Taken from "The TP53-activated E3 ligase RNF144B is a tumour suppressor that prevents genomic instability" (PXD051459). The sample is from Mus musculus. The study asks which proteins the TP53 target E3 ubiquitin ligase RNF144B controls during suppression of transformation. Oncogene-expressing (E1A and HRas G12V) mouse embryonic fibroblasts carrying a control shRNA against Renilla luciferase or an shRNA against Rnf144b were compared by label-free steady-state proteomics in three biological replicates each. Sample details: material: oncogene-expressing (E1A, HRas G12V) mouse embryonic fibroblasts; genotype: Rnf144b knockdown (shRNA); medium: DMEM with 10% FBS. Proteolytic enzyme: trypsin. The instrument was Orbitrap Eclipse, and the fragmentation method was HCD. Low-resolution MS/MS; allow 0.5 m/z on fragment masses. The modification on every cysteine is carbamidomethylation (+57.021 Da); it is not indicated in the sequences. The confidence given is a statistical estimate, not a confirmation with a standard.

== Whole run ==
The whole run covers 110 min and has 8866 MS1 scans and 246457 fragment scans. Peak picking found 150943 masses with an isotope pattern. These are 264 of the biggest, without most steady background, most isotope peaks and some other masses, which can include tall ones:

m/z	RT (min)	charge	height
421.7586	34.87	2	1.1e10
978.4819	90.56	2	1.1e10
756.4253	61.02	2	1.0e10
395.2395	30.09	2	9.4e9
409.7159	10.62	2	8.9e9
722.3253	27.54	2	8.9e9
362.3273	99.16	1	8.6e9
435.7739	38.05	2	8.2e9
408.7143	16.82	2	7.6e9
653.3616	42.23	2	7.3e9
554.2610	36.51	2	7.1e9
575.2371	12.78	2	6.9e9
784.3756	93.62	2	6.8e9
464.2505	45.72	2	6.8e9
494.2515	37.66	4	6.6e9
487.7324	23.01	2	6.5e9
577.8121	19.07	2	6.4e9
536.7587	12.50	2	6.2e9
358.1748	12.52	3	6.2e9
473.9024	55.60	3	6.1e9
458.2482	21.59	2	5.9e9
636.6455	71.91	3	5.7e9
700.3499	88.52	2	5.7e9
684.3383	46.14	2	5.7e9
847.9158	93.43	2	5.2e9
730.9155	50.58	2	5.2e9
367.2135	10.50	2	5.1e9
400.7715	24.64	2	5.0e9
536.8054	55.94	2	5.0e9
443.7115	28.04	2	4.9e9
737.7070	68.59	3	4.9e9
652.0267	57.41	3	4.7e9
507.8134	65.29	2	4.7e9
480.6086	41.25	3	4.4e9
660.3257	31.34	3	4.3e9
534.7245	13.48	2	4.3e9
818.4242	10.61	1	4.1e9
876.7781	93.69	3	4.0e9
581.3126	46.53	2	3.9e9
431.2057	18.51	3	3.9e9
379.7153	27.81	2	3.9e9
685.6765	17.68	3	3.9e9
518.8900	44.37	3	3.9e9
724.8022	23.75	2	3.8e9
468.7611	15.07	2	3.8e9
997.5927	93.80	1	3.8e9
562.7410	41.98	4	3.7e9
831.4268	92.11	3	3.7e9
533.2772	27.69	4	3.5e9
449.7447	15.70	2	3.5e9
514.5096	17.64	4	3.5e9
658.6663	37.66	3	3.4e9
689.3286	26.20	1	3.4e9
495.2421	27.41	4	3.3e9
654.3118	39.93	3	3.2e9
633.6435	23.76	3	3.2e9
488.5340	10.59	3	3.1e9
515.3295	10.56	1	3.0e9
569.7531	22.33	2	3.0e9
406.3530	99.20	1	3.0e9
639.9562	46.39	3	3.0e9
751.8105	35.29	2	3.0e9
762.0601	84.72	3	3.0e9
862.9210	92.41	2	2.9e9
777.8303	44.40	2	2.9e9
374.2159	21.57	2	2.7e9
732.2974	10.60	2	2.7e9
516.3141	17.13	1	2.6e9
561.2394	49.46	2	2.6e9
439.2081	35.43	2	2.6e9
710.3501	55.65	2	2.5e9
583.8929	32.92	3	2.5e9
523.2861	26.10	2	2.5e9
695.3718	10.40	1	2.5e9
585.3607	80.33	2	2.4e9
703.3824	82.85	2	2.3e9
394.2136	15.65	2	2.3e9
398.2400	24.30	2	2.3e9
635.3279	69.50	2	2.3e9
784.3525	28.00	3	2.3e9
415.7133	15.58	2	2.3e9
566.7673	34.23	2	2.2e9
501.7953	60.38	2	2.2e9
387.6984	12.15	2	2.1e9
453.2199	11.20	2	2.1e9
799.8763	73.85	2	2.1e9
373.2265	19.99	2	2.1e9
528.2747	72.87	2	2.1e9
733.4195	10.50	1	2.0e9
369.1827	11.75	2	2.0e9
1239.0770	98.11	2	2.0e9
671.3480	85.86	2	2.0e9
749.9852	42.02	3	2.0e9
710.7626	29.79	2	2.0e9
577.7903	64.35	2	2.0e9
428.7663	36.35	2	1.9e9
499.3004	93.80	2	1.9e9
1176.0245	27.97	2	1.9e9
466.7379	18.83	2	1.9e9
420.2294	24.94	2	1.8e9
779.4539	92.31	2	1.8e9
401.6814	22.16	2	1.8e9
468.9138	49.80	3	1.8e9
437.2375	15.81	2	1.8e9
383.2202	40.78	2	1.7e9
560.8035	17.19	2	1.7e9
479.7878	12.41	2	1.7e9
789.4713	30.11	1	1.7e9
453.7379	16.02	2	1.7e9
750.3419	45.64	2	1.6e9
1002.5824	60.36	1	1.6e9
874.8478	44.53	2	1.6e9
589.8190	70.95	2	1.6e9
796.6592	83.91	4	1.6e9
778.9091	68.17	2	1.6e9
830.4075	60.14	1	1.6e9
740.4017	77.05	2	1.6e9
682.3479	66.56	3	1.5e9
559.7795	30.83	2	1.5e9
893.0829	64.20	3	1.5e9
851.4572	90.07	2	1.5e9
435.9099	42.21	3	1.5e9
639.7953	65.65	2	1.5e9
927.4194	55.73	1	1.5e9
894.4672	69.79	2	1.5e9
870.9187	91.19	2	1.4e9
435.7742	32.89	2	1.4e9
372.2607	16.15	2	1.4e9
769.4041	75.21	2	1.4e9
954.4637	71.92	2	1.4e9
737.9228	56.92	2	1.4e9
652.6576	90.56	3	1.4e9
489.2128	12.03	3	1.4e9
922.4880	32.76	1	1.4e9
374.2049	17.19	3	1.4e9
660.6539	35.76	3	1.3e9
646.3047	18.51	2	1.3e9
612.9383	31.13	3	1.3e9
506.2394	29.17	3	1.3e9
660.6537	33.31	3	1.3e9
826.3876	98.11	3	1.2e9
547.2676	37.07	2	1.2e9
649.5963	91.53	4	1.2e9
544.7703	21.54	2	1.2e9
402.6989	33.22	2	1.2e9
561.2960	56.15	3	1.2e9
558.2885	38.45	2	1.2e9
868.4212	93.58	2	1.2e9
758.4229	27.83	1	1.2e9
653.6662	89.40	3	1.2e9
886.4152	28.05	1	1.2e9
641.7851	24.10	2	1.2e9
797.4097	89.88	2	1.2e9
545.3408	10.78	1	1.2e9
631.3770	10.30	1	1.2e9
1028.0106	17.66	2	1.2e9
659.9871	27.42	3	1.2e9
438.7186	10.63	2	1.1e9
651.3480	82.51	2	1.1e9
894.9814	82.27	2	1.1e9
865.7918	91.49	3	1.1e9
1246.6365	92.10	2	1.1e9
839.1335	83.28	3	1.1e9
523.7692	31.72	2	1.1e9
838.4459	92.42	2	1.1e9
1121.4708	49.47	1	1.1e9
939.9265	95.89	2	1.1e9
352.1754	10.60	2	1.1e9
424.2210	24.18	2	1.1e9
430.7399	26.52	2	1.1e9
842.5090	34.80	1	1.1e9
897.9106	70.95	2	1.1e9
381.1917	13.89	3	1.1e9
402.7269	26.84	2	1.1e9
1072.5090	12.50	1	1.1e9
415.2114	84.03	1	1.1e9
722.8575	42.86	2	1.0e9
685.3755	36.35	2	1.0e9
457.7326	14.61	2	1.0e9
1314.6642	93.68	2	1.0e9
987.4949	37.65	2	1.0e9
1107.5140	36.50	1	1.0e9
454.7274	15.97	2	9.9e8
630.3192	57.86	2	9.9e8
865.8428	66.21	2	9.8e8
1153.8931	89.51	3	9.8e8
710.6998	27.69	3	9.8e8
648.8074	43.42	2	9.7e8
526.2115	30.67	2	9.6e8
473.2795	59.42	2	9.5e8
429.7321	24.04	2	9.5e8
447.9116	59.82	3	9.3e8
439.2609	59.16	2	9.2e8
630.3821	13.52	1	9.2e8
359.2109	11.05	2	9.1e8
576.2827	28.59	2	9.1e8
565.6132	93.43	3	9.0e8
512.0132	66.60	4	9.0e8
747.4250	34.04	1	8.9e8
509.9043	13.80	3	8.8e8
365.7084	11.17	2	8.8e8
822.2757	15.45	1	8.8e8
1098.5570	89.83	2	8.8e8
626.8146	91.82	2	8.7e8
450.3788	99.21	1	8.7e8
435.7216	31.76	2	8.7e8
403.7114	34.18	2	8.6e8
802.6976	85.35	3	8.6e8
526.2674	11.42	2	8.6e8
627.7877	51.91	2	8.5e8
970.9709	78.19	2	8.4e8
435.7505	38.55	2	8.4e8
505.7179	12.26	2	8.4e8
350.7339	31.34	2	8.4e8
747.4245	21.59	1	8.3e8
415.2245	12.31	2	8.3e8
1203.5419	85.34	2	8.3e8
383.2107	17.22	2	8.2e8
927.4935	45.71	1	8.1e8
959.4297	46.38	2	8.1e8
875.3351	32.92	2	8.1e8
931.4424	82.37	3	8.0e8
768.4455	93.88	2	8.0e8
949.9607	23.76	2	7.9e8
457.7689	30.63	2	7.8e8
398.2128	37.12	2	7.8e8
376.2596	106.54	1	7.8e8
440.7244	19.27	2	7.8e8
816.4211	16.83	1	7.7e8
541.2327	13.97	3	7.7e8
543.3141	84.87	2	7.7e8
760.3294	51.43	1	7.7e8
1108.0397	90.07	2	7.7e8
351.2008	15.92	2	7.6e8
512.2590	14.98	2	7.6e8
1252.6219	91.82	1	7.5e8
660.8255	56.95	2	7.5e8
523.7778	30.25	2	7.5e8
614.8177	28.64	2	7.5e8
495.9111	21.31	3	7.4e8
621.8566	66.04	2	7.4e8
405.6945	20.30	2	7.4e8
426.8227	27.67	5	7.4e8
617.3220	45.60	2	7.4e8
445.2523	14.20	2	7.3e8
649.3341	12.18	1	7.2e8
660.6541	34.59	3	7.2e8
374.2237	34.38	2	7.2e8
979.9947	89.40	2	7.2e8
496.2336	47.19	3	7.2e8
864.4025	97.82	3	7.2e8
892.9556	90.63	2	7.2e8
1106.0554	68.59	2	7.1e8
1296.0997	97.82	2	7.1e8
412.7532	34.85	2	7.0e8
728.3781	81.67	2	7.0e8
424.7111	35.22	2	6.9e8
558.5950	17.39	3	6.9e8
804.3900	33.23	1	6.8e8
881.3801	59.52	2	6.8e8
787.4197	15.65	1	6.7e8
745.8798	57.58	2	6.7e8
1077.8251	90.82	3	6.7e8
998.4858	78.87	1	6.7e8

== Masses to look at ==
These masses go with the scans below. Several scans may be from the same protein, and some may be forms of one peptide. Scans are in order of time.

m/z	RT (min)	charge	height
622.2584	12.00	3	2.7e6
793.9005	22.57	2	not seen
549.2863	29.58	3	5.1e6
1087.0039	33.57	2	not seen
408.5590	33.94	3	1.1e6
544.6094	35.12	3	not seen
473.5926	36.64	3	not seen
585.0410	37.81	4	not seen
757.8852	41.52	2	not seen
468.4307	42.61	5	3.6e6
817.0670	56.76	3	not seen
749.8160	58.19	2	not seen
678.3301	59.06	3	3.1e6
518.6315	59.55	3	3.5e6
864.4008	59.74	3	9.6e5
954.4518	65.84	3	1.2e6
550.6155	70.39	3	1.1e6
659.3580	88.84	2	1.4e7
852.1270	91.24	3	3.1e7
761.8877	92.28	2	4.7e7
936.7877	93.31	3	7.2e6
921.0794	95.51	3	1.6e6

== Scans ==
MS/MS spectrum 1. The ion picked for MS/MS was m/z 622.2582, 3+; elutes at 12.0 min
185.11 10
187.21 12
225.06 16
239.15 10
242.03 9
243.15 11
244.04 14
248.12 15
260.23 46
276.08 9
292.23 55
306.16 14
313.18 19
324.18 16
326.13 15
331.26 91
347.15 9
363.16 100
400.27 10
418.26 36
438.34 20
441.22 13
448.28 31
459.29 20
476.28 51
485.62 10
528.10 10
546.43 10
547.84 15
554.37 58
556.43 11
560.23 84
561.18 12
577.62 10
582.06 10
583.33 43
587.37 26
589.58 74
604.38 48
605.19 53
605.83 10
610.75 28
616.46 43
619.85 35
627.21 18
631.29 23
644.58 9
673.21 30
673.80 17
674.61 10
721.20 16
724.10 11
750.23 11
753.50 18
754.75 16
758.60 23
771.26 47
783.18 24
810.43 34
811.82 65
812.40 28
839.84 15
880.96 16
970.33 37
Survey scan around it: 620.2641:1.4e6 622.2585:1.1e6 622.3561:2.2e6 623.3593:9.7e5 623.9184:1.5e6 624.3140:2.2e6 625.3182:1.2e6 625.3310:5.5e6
Peak annotations:
331.26,y3 +PSK
418.26,y4 +S
753.50,y7 +YGD
810.43,y8 +G
970.33,y9 +C
554.37,y10++ +H
619.85,y11++ +M
771.26,y14++ +TSD
839.84,y15++ +H
560.23,y15+++
589.58,y16+++ +S
187.21,b2 +VS
324.18,b3 +H
448.28,b8++
400.27,y4-H2O
306.16,b3-H2O
547.84,b10-H2O++
616.46,p-H2O+++
ID: VSHTSDMHCGYGDSPSK, confident
Protein: Adenylyl cyclase-associated protein 1 (Cap1, P40124)

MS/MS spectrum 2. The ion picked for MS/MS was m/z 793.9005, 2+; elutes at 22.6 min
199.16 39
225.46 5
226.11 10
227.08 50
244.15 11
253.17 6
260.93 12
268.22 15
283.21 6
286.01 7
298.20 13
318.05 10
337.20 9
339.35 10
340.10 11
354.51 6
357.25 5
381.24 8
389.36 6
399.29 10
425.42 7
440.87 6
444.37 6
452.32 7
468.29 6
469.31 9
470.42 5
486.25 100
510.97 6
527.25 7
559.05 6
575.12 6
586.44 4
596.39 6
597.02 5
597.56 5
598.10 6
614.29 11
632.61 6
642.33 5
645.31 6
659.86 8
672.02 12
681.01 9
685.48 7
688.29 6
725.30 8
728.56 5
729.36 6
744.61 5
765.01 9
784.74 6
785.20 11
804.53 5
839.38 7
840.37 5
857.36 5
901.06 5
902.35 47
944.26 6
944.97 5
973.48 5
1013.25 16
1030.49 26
Peak annotations:
318.05,y3 +GNK
486.25,y5 +PA
614.29,y6 +Q
902.35,y8 +CQ
1030.49,y9 +Q
645.31,y12++ +TAS
681.01,y13++ +A
227.08,b2 +LL
298.20,b3 +A
399.29,b4 +T
685.48,b7 +ASQ
973.48,b9 +CQ
244.15,y2-NH3
468.29,y5-H2O
469.31,y5-NH3
596.39,y6-H2O
725.30,y7-NH3
672.02,y13-H2O++
381.24,b4-H2O
452.32,b5-H2O
199.16,a2
785.20,p-H2O++
ID: LLATASQCQQPAGNK, confident
Protein: Adenylyl cyclase-associated protein 1 (Cap1, P40124)

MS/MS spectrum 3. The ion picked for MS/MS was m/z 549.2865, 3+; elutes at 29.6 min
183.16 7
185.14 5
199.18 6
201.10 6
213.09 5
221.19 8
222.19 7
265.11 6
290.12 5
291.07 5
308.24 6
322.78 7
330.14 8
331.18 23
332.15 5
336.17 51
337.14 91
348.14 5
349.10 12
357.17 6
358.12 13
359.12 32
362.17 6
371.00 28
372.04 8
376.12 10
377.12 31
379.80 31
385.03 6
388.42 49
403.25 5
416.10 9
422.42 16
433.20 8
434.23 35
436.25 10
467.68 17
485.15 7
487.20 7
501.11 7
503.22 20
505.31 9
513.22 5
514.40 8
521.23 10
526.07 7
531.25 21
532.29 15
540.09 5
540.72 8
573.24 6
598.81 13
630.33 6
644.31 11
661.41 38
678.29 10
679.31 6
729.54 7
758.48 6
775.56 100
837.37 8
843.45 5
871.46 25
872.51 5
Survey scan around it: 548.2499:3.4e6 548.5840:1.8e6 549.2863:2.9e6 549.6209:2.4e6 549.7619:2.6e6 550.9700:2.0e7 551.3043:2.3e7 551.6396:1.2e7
Peak annotations:
403.25,y3 +QQK
531.25,y4 +Q
678.29,y5 +F
775.56,y6 +P
388.42,y6++
661.41,b7
331.18,b7++
379.80,b8++ +P
871.46,b9 +I
436.25,b9++
872.51,b9 isotope
ID: GPHPSQGPIPFQQQK, probable
Protein: pre-mRNA 3' end processing protein WDR33 (Wdr33, Q8K4P0)

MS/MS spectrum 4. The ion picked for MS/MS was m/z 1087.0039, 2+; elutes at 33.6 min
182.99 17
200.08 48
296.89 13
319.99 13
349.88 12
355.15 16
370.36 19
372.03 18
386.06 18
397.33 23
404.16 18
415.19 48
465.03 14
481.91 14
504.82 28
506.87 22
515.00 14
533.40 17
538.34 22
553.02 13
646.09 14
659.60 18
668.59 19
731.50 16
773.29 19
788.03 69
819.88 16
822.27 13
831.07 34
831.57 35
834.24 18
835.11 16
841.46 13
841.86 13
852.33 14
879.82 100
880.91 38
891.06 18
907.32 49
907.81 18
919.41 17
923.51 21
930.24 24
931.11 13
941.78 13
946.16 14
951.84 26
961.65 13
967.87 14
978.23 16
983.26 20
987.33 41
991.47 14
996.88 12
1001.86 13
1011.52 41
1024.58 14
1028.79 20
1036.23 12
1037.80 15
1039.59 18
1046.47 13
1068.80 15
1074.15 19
Peak annotations:
404.16,y3 +QEK
533.40,y4 +E
907.32,y8
788.03,y15++
831.57,y16++ +S
879.82,y17++ +P
987.33,y19++ +NT
200.08,b2 +AQ
415.19,b4 +NT
182.99,b2-NH3
ID: AQNTPSPGQAQADSSSLEQEK, probable
Protein: Myotubularin-related protein 5 (Sbf1, Q6ZPE2)

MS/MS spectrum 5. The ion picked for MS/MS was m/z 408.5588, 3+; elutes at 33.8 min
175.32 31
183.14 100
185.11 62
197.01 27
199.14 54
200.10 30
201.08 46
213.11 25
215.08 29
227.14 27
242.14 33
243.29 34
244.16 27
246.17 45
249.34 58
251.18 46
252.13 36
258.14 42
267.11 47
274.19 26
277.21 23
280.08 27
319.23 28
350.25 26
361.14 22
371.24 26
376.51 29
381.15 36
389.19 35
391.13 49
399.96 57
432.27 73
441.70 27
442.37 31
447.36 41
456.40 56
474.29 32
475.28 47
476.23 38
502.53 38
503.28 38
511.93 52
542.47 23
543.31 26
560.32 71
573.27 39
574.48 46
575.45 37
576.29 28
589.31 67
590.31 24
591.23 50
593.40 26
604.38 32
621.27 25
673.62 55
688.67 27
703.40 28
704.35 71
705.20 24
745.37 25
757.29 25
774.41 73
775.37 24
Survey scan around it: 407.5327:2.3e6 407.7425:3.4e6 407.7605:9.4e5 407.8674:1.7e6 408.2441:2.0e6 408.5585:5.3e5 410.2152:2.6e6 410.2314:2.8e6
Peak annotations:
246.17,y2 +AR
361.14,y3 +D
432.27,y4 +A
503.28,y5 +A
774.41,y8 +TAV
456.40,y9++ +H
199.14,b2 +TP
621.27,b6
775.37,y8 isotope
ID: TPLHTAVAADAR picked at isotope +1, confident
Protein: Neurogenic locus notch homolog protein 4 (Notch4, P31695)

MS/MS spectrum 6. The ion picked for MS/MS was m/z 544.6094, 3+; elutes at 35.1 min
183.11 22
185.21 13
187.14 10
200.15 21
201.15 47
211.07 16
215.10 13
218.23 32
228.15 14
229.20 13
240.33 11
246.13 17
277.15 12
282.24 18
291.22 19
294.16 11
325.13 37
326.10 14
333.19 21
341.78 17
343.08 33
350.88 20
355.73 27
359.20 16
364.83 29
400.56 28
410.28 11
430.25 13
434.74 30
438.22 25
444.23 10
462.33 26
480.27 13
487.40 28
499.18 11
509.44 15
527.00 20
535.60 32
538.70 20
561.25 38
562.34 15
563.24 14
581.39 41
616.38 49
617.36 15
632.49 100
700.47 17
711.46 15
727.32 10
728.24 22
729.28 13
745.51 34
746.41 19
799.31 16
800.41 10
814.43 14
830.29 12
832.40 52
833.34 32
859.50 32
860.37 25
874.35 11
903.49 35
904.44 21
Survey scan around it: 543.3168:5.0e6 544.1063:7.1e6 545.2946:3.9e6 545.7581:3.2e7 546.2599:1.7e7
Peak annotations:
246.13,y2 +AR
359.20,y3 +L
487.40,y4 +Q
616.38,y5 +E
745.51,y6 +E
832.40,y7 +S
903.49,y8 +A
294.16,b2 +RH
480.27,b3 +W
581.39,b4 +T
291.22,b4++
799.31,b6 +FA
400.56,b6++
228.15,y2-H2O
277.15,b2-NH3
462.33,b3-H2O
617.36,y5 isotope
746.41,y6 isotope
800.41,b6 isotope
833.34,y7 isotope
904.44,y8 isotope
ID: RHWTFASEEQLAR picked at isotope +1, confident
Protein: Cyclin-H (Ccnh, Q61458)

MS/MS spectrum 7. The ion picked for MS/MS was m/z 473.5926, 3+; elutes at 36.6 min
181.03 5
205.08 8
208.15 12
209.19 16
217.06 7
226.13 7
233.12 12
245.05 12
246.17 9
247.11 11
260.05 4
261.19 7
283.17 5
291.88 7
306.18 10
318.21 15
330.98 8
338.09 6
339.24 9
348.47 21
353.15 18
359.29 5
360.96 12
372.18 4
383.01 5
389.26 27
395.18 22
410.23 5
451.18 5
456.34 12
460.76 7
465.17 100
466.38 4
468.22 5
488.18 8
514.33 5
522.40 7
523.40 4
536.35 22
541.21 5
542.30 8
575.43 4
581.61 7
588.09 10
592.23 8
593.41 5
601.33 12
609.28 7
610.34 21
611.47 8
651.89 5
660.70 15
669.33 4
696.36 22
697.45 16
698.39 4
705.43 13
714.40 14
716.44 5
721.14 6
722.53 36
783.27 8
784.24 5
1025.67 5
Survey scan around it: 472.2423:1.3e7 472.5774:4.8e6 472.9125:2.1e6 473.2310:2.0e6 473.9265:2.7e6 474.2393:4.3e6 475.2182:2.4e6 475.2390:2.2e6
Peak annotations:
359.29,y3 +IVK
522.40,y4 +Y
609.28,y5 +S
696.36,y6 +S
660.70,y13++
395.18,b4
610.34,b7 +GGT
705.43,b8-H2O
353.15,b8-H2O++
592.23,y5-NH3 or b7-H2O
611.47,b7 isotope
ID: VGTHGGTLSSYIVK, confident
Protein: WD repeat-containing protein 70 (Wdr70, Q3TWF6)

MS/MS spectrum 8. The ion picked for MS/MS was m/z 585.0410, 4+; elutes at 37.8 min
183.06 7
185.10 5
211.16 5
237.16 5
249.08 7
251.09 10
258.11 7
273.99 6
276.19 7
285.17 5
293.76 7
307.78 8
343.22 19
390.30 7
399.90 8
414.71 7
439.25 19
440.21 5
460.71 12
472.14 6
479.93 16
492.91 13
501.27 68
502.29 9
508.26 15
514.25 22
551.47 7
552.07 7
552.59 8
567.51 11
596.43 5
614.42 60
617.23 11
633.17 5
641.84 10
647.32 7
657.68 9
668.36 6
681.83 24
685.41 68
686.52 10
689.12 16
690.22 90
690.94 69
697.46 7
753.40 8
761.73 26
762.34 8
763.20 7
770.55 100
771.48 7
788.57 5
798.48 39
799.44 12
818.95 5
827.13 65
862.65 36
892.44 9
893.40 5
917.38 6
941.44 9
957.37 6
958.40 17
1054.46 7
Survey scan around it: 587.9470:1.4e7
Peak annotations:
276.19,y2 +EK
439.25,y3 +Y
788.57,y6 +VHI
917.38,y7 +E
1054.46,y8 +H
641.84,y10++ +NN
690.22,y11++ +P
460.71,y11+++
770.55,y12++ +C
514.25,y12+++
827.13,y13++ +I
862.65,y14++ +A
501.27,b4
251.09,b4++
614.42,b5 +I
307.78,b5++
685.41,b6 +A
343.22,b6++
798.48,b7 +I
399.90,b7++
958.40,b8 +C
479.93,b8++
258.11,y2-H2O
596.43,b5-H2O
668.36,b6-NH3
440.21,y3 isotope
502.29,b4 isotope
686.52,b6 isotope
799.44,b7 isotope
ID: DRTQIAICPNNHEVHIYEK, confident
Protein: Actin-related protein 2/3 complex subunit 1B (Arpc1b, Q9WV32)

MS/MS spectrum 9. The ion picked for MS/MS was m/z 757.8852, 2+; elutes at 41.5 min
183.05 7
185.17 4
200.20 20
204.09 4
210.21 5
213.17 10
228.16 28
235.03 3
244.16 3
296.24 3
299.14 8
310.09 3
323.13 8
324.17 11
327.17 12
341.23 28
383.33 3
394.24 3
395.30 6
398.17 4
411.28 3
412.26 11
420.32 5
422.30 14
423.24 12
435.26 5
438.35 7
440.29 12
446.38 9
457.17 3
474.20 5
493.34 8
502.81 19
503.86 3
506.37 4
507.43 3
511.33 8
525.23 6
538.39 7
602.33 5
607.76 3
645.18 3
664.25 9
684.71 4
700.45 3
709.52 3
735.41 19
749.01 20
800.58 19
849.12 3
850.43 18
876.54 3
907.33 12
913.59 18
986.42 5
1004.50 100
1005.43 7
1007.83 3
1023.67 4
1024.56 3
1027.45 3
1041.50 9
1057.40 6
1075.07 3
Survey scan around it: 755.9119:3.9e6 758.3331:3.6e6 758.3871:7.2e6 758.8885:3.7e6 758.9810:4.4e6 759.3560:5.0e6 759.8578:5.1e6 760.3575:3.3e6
Peak annotations:
204.09,y2 +GK
435.26,y4 +CA
506.37,y5 +A
664.25,y7 +GT
735.41,y8 +A
850.43,y9 +N(+0.98)
907.33,y10 +G
1004.50,y11 +P
502.81,y11++
538.39,y12++ +A
228.16,b2 +QV
341.23,b3 +L
440.29,b4 +V
511.33,b5 +A
986.42,y11-H2O
1057.40,y12-H2O
210.21,b2-H2O
323.13,b3-H2O
324.17,b3-NH3
422.30,b4-H2O
493.34,b5-H2O
200.20,a2
412.26,a4
749.01,p-H2O++
1005.43,y11 isotope
ID: QVLVAPGN(+0.98)AGTACAGK, confident
Protein: Trifunctional purine biosynthetic protein adenosine-3 (Gart, Q64737)

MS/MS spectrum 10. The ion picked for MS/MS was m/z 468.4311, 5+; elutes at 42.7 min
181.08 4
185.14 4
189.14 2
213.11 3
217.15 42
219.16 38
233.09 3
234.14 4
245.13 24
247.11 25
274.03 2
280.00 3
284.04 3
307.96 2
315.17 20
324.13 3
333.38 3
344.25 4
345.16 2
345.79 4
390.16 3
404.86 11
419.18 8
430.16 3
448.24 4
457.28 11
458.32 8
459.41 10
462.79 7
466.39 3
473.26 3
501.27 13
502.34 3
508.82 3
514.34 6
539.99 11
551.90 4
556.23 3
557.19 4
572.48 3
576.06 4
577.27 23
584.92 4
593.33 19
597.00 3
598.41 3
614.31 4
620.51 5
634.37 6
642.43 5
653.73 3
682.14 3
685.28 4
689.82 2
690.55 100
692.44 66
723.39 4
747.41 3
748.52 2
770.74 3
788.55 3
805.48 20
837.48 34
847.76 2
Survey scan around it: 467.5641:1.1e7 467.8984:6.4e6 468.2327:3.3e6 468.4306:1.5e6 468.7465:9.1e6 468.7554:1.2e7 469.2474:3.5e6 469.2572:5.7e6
Relative to scan 8, the neutral mass is about 0.98 Da heavier. The peaks in common include scan 8's b4, b5, b6, y6 and y11++.
Peak annotations:
788.55,y6
459.41,y7++ +E
584.92,y9++ +NH
690.55,y11++ +PN(+0.98)
501.27,b4
614.31,b5 +I
685.28,b6 +A
577.27,b10-NH3++ or b10-H2O++
502.34,b4 isotope
ID: DRTQIAICPN(+0.98)NHEVHIYEK, likely; or DRTQIAICPNN(+0.98)HEVHIYEK, unlikely
Protein: Actin-related protein 2/3 complex subunit 1B (Arpc1b, Q9WV32)

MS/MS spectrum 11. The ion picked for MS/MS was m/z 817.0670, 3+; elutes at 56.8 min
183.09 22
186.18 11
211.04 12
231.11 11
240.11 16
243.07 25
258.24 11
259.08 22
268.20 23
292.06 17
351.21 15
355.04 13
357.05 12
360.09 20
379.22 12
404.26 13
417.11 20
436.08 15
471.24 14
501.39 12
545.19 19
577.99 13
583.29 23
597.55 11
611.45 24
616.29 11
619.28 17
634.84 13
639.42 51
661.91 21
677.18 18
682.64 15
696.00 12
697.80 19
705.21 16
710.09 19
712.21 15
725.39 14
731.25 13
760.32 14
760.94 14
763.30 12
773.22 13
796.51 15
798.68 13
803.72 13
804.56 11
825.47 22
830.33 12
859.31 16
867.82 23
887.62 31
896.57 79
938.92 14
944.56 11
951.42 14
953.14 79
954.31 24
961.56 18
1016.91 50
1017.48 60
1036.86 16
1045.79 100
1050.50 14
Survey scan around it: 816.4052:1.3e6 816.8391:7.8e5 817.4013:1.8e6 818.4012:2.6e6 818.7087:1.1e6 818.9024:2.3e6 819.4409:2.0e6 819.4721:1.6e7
Peak annotations:
360.09,y3 +PLM
417.11,y4 +G
545.19,y5 +Q
471.24,b5
705.21,b7 +PH
619.28,b12++
760.32,b16++
803.72,b17++ +S
867.82,b18++ +Q
896.57,b19++ +G
953.14,b20++ +I
1017.48,b21++ +Q
1045.79,b22++ +G
357.05,b4-NH3
887.62,b19-H2O++
ID: GMQGPPHPHGIQGGPASQGIQGPLM, probable
Protein: pre-mRNA 3' end processing protein WDR33 (Wdr33, Q8K4P0)

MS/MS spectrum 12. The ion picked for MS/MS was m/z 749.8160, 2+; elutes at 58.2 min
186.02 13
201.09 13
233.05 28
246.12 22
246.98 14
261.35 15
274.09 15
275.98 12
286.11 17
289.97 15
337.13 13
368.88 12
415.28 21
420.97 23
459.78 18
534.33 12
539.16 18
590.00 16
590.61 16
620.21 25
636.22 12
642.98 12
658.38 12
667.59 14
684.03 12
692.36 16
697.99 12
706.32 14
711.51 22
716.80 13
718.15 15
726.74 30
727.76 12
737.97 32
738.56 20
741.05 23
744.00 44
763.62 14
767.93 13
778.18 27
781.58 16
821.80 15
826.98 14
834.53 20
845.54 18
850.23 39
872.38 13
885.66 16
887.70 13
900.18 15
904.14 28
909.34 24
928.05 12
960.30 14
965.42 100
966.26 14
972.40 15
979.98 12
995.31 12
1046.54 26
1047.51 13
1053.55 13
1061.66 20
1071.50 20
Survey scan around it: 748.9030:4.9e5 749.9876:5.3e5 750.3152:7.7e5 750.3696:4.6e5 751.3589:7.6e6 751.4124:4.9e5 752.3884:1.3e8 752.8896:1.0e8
Peak annotations:
275.98,y2 +EK
850.23,y7
965.42,y8 +D
420.97,b3 +MEC
534.33,b4 +L
778.18,b6 +DE
909.34,b7 +M
233.05,a2
741.05,p-H2O++
966.26,y8 isotope
ID: MECLDEMSNLEK, probable
Protein: Breast cancer metastasis-suppressor 1-like protein (Brms1l, Q3U1T3)

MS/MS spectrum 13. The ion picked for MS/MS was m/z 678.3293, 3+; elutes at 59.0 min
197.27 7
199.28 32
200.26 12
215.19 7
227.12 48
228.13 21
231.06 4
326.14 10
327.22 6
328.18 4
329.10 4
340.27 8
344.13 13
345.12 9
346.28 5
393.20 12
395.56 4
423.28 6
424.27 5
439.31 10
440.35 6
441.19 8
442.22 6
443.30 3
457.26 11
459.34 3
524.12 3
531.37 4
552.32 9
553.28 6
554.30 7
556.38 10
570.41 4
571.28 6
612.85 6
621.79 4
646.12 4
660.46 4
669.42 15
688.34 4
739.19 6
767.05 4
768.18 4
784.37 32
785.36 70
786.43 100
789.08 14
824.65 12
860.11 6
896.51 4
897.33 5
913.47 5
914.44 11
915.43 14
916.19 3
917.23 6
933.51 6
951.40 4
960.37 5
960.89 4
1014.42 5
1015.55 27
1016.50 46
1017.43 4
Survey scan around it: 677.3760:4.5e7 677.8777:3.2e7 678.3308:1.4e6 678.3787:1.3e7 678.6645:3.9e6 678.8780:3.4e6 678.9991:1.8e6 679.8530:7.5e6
Peak annotations:
531.37,y9++
393.20,y10+++ +D
789.08,y14++
824.65,y15++ +A
860.11,y16++ +A
457.26,b5
556.38,b6 +V
439.31,b5-H2O
ID: ISNAAVSVN(+0.98)DHSALAQFCK, likely; or ISNAAVSVNDHSALAQ(+0.98)FCK, unlikely
Protein: Trifunctional purine biosynthetic protein adenosine-3 (Gart, Q64737)

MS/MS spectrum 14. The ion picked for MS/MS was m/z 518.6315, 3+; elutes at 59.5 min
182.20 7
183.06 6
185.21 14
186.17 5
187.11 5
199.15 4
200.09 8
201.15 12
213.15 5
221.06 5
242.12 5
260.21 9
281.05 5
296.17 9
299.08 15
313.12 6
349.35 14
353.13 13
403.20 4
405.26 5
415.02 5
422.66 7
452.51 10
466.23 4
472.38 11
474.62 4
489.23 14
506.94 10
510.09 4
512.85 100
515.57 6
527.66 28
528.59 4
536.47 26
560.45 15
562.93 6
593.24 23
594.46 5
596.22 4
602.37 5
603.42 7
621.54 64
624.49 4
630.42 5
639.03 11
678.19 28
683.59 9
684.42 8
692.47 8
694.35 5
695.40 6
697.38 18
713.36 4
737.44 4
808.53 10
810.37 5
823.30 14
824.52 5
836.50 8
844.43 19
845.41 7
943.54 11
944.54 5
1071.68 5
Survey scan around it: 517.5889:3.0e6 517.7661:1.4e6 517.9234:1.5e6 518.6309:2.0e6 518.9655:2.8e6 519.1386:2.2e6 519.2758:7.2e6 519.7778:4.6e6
Peak annotations:
260.21,y2 +LK
489.23,y5 +GTA
560.45,y6 +A
697.38,y7 +H
349.35,y7++
844.43,y8 +F
422.66,y8++
943.54,y9 +V
472.38,y9++
1071.68,y10 +Q
536.47,y10++
621.54,y12++ +GL
678.19,y13++ +L
452.51,y13+++
713.36,y14++ +A
200.09,b2 +QA
296.17,b3-NH3
353.13,b4-NH3
466.23,b5-NH3
639.03,b13-H2O++
695.40,b14-H2O++
593.24,b6-H2O or y11++
512.85,p-H2O+++
845.41,y8 isotope
944.54,y9 isotope
ID: QALGLQVFHAGTALK, confident
Protein: Trifunctional purine biosynthetic protein adenosine-3 (Gart, Q64737)

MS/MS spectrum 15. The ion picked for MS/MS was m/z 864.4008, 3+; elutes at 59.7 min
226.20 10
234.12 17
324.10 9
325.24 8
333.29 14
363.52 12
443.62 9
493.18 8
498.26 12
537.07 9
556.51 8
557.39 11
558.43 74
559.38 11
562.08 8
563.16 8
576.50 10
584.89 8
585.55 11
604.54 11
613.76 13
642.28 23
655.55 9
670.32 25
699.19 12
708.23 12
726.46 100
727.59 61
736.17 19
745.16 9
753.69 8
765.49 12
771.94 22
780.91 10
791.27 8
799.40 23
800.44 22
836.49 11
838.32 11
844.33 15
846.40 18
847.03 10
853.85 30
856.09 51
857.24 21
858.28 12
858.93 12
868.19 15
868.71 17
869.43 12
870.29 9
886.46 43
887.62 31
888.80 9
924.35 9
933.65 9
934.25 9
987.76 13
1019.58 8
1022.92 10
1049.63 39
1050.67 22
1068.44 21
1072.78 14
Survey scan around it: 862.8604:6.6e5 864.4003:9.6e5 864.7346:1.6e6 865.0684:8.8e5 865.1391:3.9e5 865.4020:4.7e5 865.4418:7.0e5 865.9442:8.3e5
Peak annotations:
234.12,y2 +SK
333.29,y3 +V
558.43,y5 +PQ
726.46,y7 +PA
886.46,y8 +C
1049.63,y9 +Y
868.71,y17++
498.26,b4
670.32,b6 +GD
799.40,b7 +E
1068.44,b10 +GPN(+0.98)
585.55,b11++ +T
613.76,b12++ +G
771.94,b16++
853.85,b17++ +Y
933.65,b18++ +C
838.32,b8-H2O
642.28,b13++ or a6
559.38,y5 isotope
727.59,y7 isotope
887.62,y8 isotope
1050.67,y9 isotope
ID: RLLDGDEGPN(+0.98)TGGMGAYCPAPQVSK, probable
Protein: Trifunctional purine biosynthetic protein adenosine-3 (Gart, Q64737)

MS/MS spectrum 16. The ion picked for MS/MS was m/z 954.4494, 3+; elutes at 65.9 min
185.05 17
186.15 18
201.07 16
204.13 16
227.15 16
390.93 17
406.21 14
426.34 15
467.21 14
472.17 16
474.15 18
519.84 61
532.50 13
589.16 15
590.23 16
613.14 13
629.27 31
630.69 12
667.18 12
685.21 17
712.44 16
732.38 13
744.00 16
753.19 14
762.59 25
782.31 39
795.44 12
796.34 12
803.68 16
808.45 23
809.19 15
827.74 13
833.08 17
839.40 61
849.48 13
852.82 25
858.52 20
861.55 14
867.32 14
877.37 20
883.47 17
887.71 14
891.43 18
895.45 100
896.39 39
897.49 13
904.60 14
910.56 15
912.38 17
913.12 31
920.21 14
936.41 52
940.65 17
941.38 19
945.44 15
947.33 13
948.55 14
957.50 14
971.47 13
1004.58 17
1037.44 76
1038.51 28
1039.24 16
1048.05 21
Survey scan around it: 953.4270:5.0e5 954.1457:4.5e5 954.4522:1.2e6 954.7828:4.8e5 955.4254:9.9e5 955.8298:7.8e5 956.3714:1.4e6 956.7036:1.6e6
Peak annotations:
796.34,y6
883.47,y7 +S
1037.44,y9 +PG
891.43,y16++
467.21,b4
782.31,b7 +SEV
895.45,b8 +L
762.59,b14++
912.38,b17++ +TQA
877.37,b8-H2O or b16++
896.39,b8 isotope
1038.51,y9 isotope
ID: HETVSEVLPSACNVTQAPGSYIEDEK picked at isotope +1, confident
Protein: Zinc finger protein 638 (Znf638, Q61464)

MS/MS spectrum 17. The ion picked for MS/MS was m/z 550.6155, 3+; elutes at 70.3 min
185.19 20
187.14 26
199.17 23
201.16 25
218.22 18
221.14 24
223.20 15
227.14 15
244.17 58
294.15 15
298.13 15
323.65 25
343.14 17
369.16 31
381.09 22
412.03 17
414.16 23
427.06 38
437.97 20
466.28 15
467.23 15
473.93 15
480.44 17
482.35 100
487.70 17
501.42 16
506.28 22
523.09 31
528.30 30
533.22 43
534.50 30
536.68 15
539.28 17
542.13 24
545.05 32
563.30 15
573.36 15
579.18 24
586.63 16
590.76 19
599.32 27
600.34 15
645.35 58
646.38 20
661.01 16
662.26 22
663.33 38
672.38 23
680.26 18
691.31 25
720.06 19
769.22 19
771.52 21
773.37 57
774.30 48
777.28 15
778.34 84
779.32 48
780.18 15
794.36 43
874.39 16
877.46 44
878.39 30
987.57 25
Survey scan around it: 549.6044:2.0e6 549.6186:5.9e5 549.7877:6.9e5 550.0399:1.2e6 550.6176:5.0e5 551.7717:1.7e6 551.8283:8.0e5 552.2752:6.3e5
Peak annotations:
294.15,y2 +FK
528.30,y4 +FS
691.31,y5 +Y
778.34,y6 +S
877.46,y7 +V
369.16,b3 +RPD
185.19,b3++
482.35,b4 +I
645.35,b5 +Y
773.37,b6 +Q
480.44,b8++ +VS
646.38,b5 isotope
779.32,y6 isotope
878.39,y7 isotope
ID: RPDIYQVSYFSFK, confident
Protein: AP2-associated protein kinase 1 (Aak1, Q3UHJ0)

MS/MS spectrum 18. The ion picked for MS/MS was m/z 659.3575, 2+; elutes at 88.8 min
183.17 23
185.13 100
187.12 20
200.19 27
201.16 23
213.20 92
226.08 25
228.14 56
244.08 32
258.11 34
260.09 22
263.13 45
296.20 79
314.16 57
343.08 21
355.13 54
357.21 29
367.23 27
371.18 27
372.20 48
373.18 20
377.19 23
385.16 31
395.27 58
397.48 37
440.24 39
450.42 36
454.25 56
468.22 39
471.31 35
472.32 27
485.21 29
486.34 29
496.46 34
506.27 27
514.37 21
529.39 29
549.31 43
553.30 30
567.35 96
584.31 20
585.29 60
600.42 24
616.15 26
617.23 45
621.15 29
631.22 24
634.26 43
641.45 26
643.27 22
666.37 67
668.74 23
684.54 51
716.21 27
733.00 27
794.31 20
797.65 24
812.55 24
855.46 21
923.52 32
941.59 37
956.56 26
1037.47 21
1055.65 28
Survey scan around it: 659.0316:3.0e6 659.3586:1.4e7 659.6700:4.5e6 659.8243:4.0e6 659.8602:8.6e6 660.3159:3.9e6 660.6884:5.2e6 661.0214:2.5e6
Peak annotations:
263.13,y2 +LM
377.19,y3 +N
506.27,y4 +E
634.26,y5 +Q
213.20,b2 +VL
314.16,b3 +T
514.37,b5 +VT
585.29,b6 +A
684.54,b7 +V
812.55,b8 +Q
941.59,b9 +E
1055.65,b10 +N
296.20,b3-H2O
395.27,b4-H2O
567.35,b6-H2O
923.52,b9-H2O
1037.47,b10-H2O
185.13,a2
ID: VLTVTAVQENLM, confident
Protein: Trifunctional purine biosynthetic protein adenosine-3 (Gart, Q64737)

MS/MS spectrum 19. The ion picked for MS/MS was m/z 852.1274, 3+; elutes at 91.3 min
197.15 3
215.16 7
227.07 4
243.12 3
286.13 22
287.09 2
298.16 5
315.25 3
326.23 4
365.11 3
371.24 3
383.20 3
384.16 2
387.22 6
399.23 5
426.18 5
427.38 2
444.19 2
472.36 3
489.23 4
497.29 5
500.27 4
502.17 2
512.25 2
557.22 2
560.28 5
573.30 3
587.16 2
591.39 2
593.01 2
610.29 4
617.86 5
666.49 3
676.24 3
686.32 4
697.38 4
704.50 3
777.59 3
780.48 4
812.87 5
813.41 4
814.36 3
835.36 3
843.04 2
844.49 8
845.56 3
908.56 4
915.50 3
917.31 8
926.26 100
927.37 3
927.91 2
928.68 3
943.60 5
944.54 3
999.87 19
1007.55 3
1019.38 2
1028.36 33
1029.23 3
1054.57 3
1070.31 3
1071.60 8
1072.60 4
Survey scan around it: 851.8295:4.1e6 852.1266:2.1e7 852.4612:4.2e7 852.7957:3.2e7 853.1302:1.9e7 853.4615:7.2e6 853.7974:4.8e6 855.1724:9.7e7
Against scan 14, this peptide measures about 1000.49 Da heavier. Recurring here: that scan's y5, y6, y7, y8, y9 and y10.
Peak annotations:
489.23,y5
560.28,y6 +A
697.38,y7 +H
844.49,y8 +F
943.60,y9 +V
1071.60,y10 +Q
777.59,y15++
926.26,y18++ +PEA
999.87,y19++ +F
1028.36,y20++ +G
286.13,b3 +GVE
399.23,b4 +I
500.27,b5 +T
557.22,b6 +G
243.12,y2-NH3
1054.57,y10-NH3
845.56,y8 isotope
944.54,y9 isotope
1072.60,y10 isotope
ID: GVEITGFPEAQALGLQVFHAGTALK, confident
Protein: Trifunctional purine biosynthetic protein adenosine-3 (Gart, Q64737)

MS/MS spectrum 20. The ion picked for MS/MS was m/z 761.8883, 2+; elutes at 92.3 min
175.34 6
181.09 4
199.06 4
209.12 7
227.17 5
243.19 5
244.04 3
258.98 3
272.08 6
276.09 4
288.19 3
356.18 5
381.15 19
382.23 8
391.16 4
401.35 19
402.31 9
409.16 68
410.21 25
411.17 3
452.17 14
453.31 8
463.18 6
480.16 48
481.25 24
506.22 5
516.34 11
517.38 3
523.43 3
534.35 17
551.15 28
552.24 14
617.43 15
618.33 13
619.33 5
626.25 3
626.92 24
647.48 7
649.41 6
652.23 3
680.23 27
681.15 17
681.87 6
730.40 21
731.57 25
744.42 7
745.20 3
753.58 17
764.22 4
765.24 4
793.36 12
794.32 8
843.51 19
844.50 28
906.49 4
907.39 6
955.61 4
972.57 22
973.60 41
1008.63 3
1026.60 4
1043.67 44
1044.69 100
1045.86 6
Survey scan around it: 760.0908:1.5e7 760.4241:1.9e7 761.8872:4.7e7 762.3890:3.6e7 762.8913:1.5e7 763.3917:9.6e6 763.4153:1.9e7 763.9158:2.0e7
Peak annotations:
480.16,y4
551.15,y5 +A
680.23,y6 +E
793.36,y7 +L
401.35,b4
730.40,b7 +LDT
843.51,b8 +L
972.57,b9 +E
1043.67,b10 +A
534.35,y5-NH3
552.24,y5 isotope
794.32,y7 isotope
ID: EGDVLDTLEALGYK, unlikely
Protein: Protein FAM98B (Fam98b, Q80VD1), if the peptide is right

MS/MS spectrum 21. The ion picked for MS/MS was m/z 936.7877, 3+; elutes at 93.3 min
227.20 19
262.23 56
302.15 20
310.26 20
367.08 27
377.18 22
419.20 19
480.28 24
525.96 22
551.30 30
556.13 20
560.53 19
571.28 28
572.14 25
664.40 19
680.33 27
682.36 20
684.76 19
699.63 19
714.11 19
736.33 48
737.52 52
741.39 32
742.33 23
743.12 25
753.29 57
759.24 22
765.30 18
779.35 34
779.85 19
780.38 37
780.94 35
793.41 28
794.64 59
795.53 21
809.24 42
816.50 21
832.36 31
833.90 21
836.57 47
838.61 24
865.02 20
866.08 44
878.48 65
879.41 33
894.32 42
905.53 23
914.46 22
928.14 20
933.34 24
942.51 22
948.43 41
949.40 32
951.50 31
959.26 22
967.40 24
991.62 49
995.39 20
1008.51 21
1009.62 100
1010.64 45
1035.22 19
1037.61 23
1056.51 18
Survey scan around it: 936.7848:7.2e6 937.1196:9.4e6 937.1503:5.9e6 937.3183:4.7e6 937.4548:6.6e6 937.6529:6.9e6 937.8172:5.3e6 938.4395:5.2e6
Peak annotations:
310.26,y2 +YK
367.08,y3 +G
480.28,y4 +L
551.30,y5 +A
680.33,y6 +E
793.41,y7 +L
1009.62,y9 +DT
571.28,b5
741.39,b7 +LG
967.40,b9 +PE
794.64,b15++
1008.51,b19++
1010.64,y9 isotope
ID: MRGPELGPETSMEGDVLDTLEALGYK, confident
Protein: Protein FAM98B (Fam98b, Q80VD1)

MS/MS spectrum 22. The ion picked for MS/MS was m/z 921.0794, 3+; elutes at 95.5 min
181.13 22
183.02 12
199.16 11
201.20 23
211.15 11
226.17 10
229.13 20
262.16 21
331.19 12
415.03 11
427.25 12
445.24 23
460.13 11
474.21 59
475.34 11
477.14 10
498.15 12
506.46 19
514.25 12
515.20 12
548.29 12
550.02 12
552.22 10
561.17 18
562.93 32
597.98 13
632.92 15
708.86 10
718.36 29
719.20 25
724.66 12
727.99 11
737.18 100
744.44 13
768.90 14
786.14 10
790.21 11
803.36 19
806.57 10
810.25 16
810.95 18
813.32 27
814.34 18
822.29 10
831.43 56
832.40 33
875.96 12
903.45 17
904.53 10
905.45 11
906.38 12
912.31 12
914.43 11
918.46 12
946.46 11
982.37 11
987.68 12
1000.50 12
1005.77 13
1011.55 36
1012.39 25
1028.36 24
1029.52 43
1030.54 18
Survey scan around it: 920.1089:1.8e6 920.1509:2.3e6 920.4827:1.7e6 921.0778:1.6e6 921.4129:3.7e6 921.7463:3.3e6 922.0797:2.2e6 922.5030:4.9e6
Peak annotations:
262.16,y2 +DK
474.21,y4 +PD
561.17,y5 +S
1028.36,y8 +CCF
737.18,y12++
211.15,b2 +PL
445.24,b4 +FS
718.36,b7 +ASD
831.43,b8 +L
1029.52,b10 +PT
427.25,b4-H2O
1011.55,b10-H2O
810.25,y13++ or b15++
475.34,y4 isotope
832.40,b8 isotope
1012.39,b10-H2O isotope
1030.54,b10 isotope
ID: PLFSASDLPTLFPMTDCCFSPDDK, probable
Protein: WD repeat-containing protein 70 (Wdr70, Q3TWF6)

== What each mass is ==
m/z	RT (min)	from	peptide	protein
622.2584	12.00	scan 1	VSHTSDMHCGYGDSPSK	Cap1
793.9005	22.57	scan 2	LLATASQCQQPAGNK	Cap1
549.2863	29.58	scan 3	GPHPSQGPIPFQQQK	Wdr33
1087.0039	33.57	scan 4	AQNTPSPGQAQADSSSLEQEK	Sbf1
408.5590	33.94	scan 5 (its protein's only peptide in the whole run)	TPLHTAVAADAR picked at isotope +1	Notch4 (rests on one peptide)
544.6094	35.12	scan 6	RHWTFASEEQLAR picked at isotope +1	Ccnh
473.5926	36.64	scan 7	VGTHGGTLSSYIVK	Wdr70
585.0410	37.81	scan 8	DRTQIAICPNNHEVHIYEK	Arpc1b
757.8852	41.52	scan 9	QVLVAPGN(+0.98)AGTACAGK	Gart
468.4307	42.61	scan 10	DRTQIAICPN(+0.98)NHEVHIYEK (site uncertain)	Arpc1b
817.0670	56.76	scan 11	GMQGPPHPHGIQGGPASQGIQGPLM	Wdr33
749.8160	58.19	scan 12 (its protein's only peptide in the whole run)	MECLDEMSNLEK	Brms1l (rests on one peptide)
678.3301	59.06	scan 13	ISNAAVSVN(+0.98)DHSALAQFCK (site uncertain)	Gart
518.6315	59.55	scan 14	QALGLQVFHAGTALK	Gart
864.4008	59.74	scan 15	RLLDGDEGPN(+0.98)TGGMGAYCPAPQVSK	Gart
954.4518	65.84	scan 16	HETVSEVLPSACNVTQAPGSYIEDEK picked at isotope +1	Znf638
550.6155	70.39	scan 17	RPDIYQVSYFSFK	Aak1
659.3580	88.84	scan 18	VLTVTAVQENLM	Gart
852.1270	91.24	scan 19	GVEITGFPEAQALGLQVFHAGTALK	Gart
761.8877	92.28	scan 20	EGDVLDTLEALGYK (only a guess)	Fam98b, if the peptide is right
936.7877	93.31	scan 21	MRGPELGPETSMEGDVLDTLEALGYK	Fam98b
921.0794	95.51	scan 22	PLFSASDLPTLFPMTDCCFSPDDK	Wdr70

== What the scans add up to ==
- Scans 1 and 2: 2 peptides of Adenylyl cyclase-associated protein 1 (Cap1, P40124). These scans cover residues 21-37 and 85-99 of its 474 residues.
- Scans 3 and 11: 2 peptides of pre-mRNA 3' end processing protein WDR33 (Wdr33, Q8K4P0). These scans cover residues 747-771 and 886-900 of its 1330 residues.
- Scans 7 and 22: 2 peptides of WD repeat-containing protein 70 (Wdr70, Q3TWF6). These scans cover residues 416-439 and 580-593 of its 657 residues.
- Scans 9, 13, 14, 15, 18 and 19: 6 peptides of Trifunctional purine biosynthetic protein adenosine-3 (Gart, Q64737). These scans cover residues 29-63, 220-244, 351-375 and 386-397 of its 1010 residues.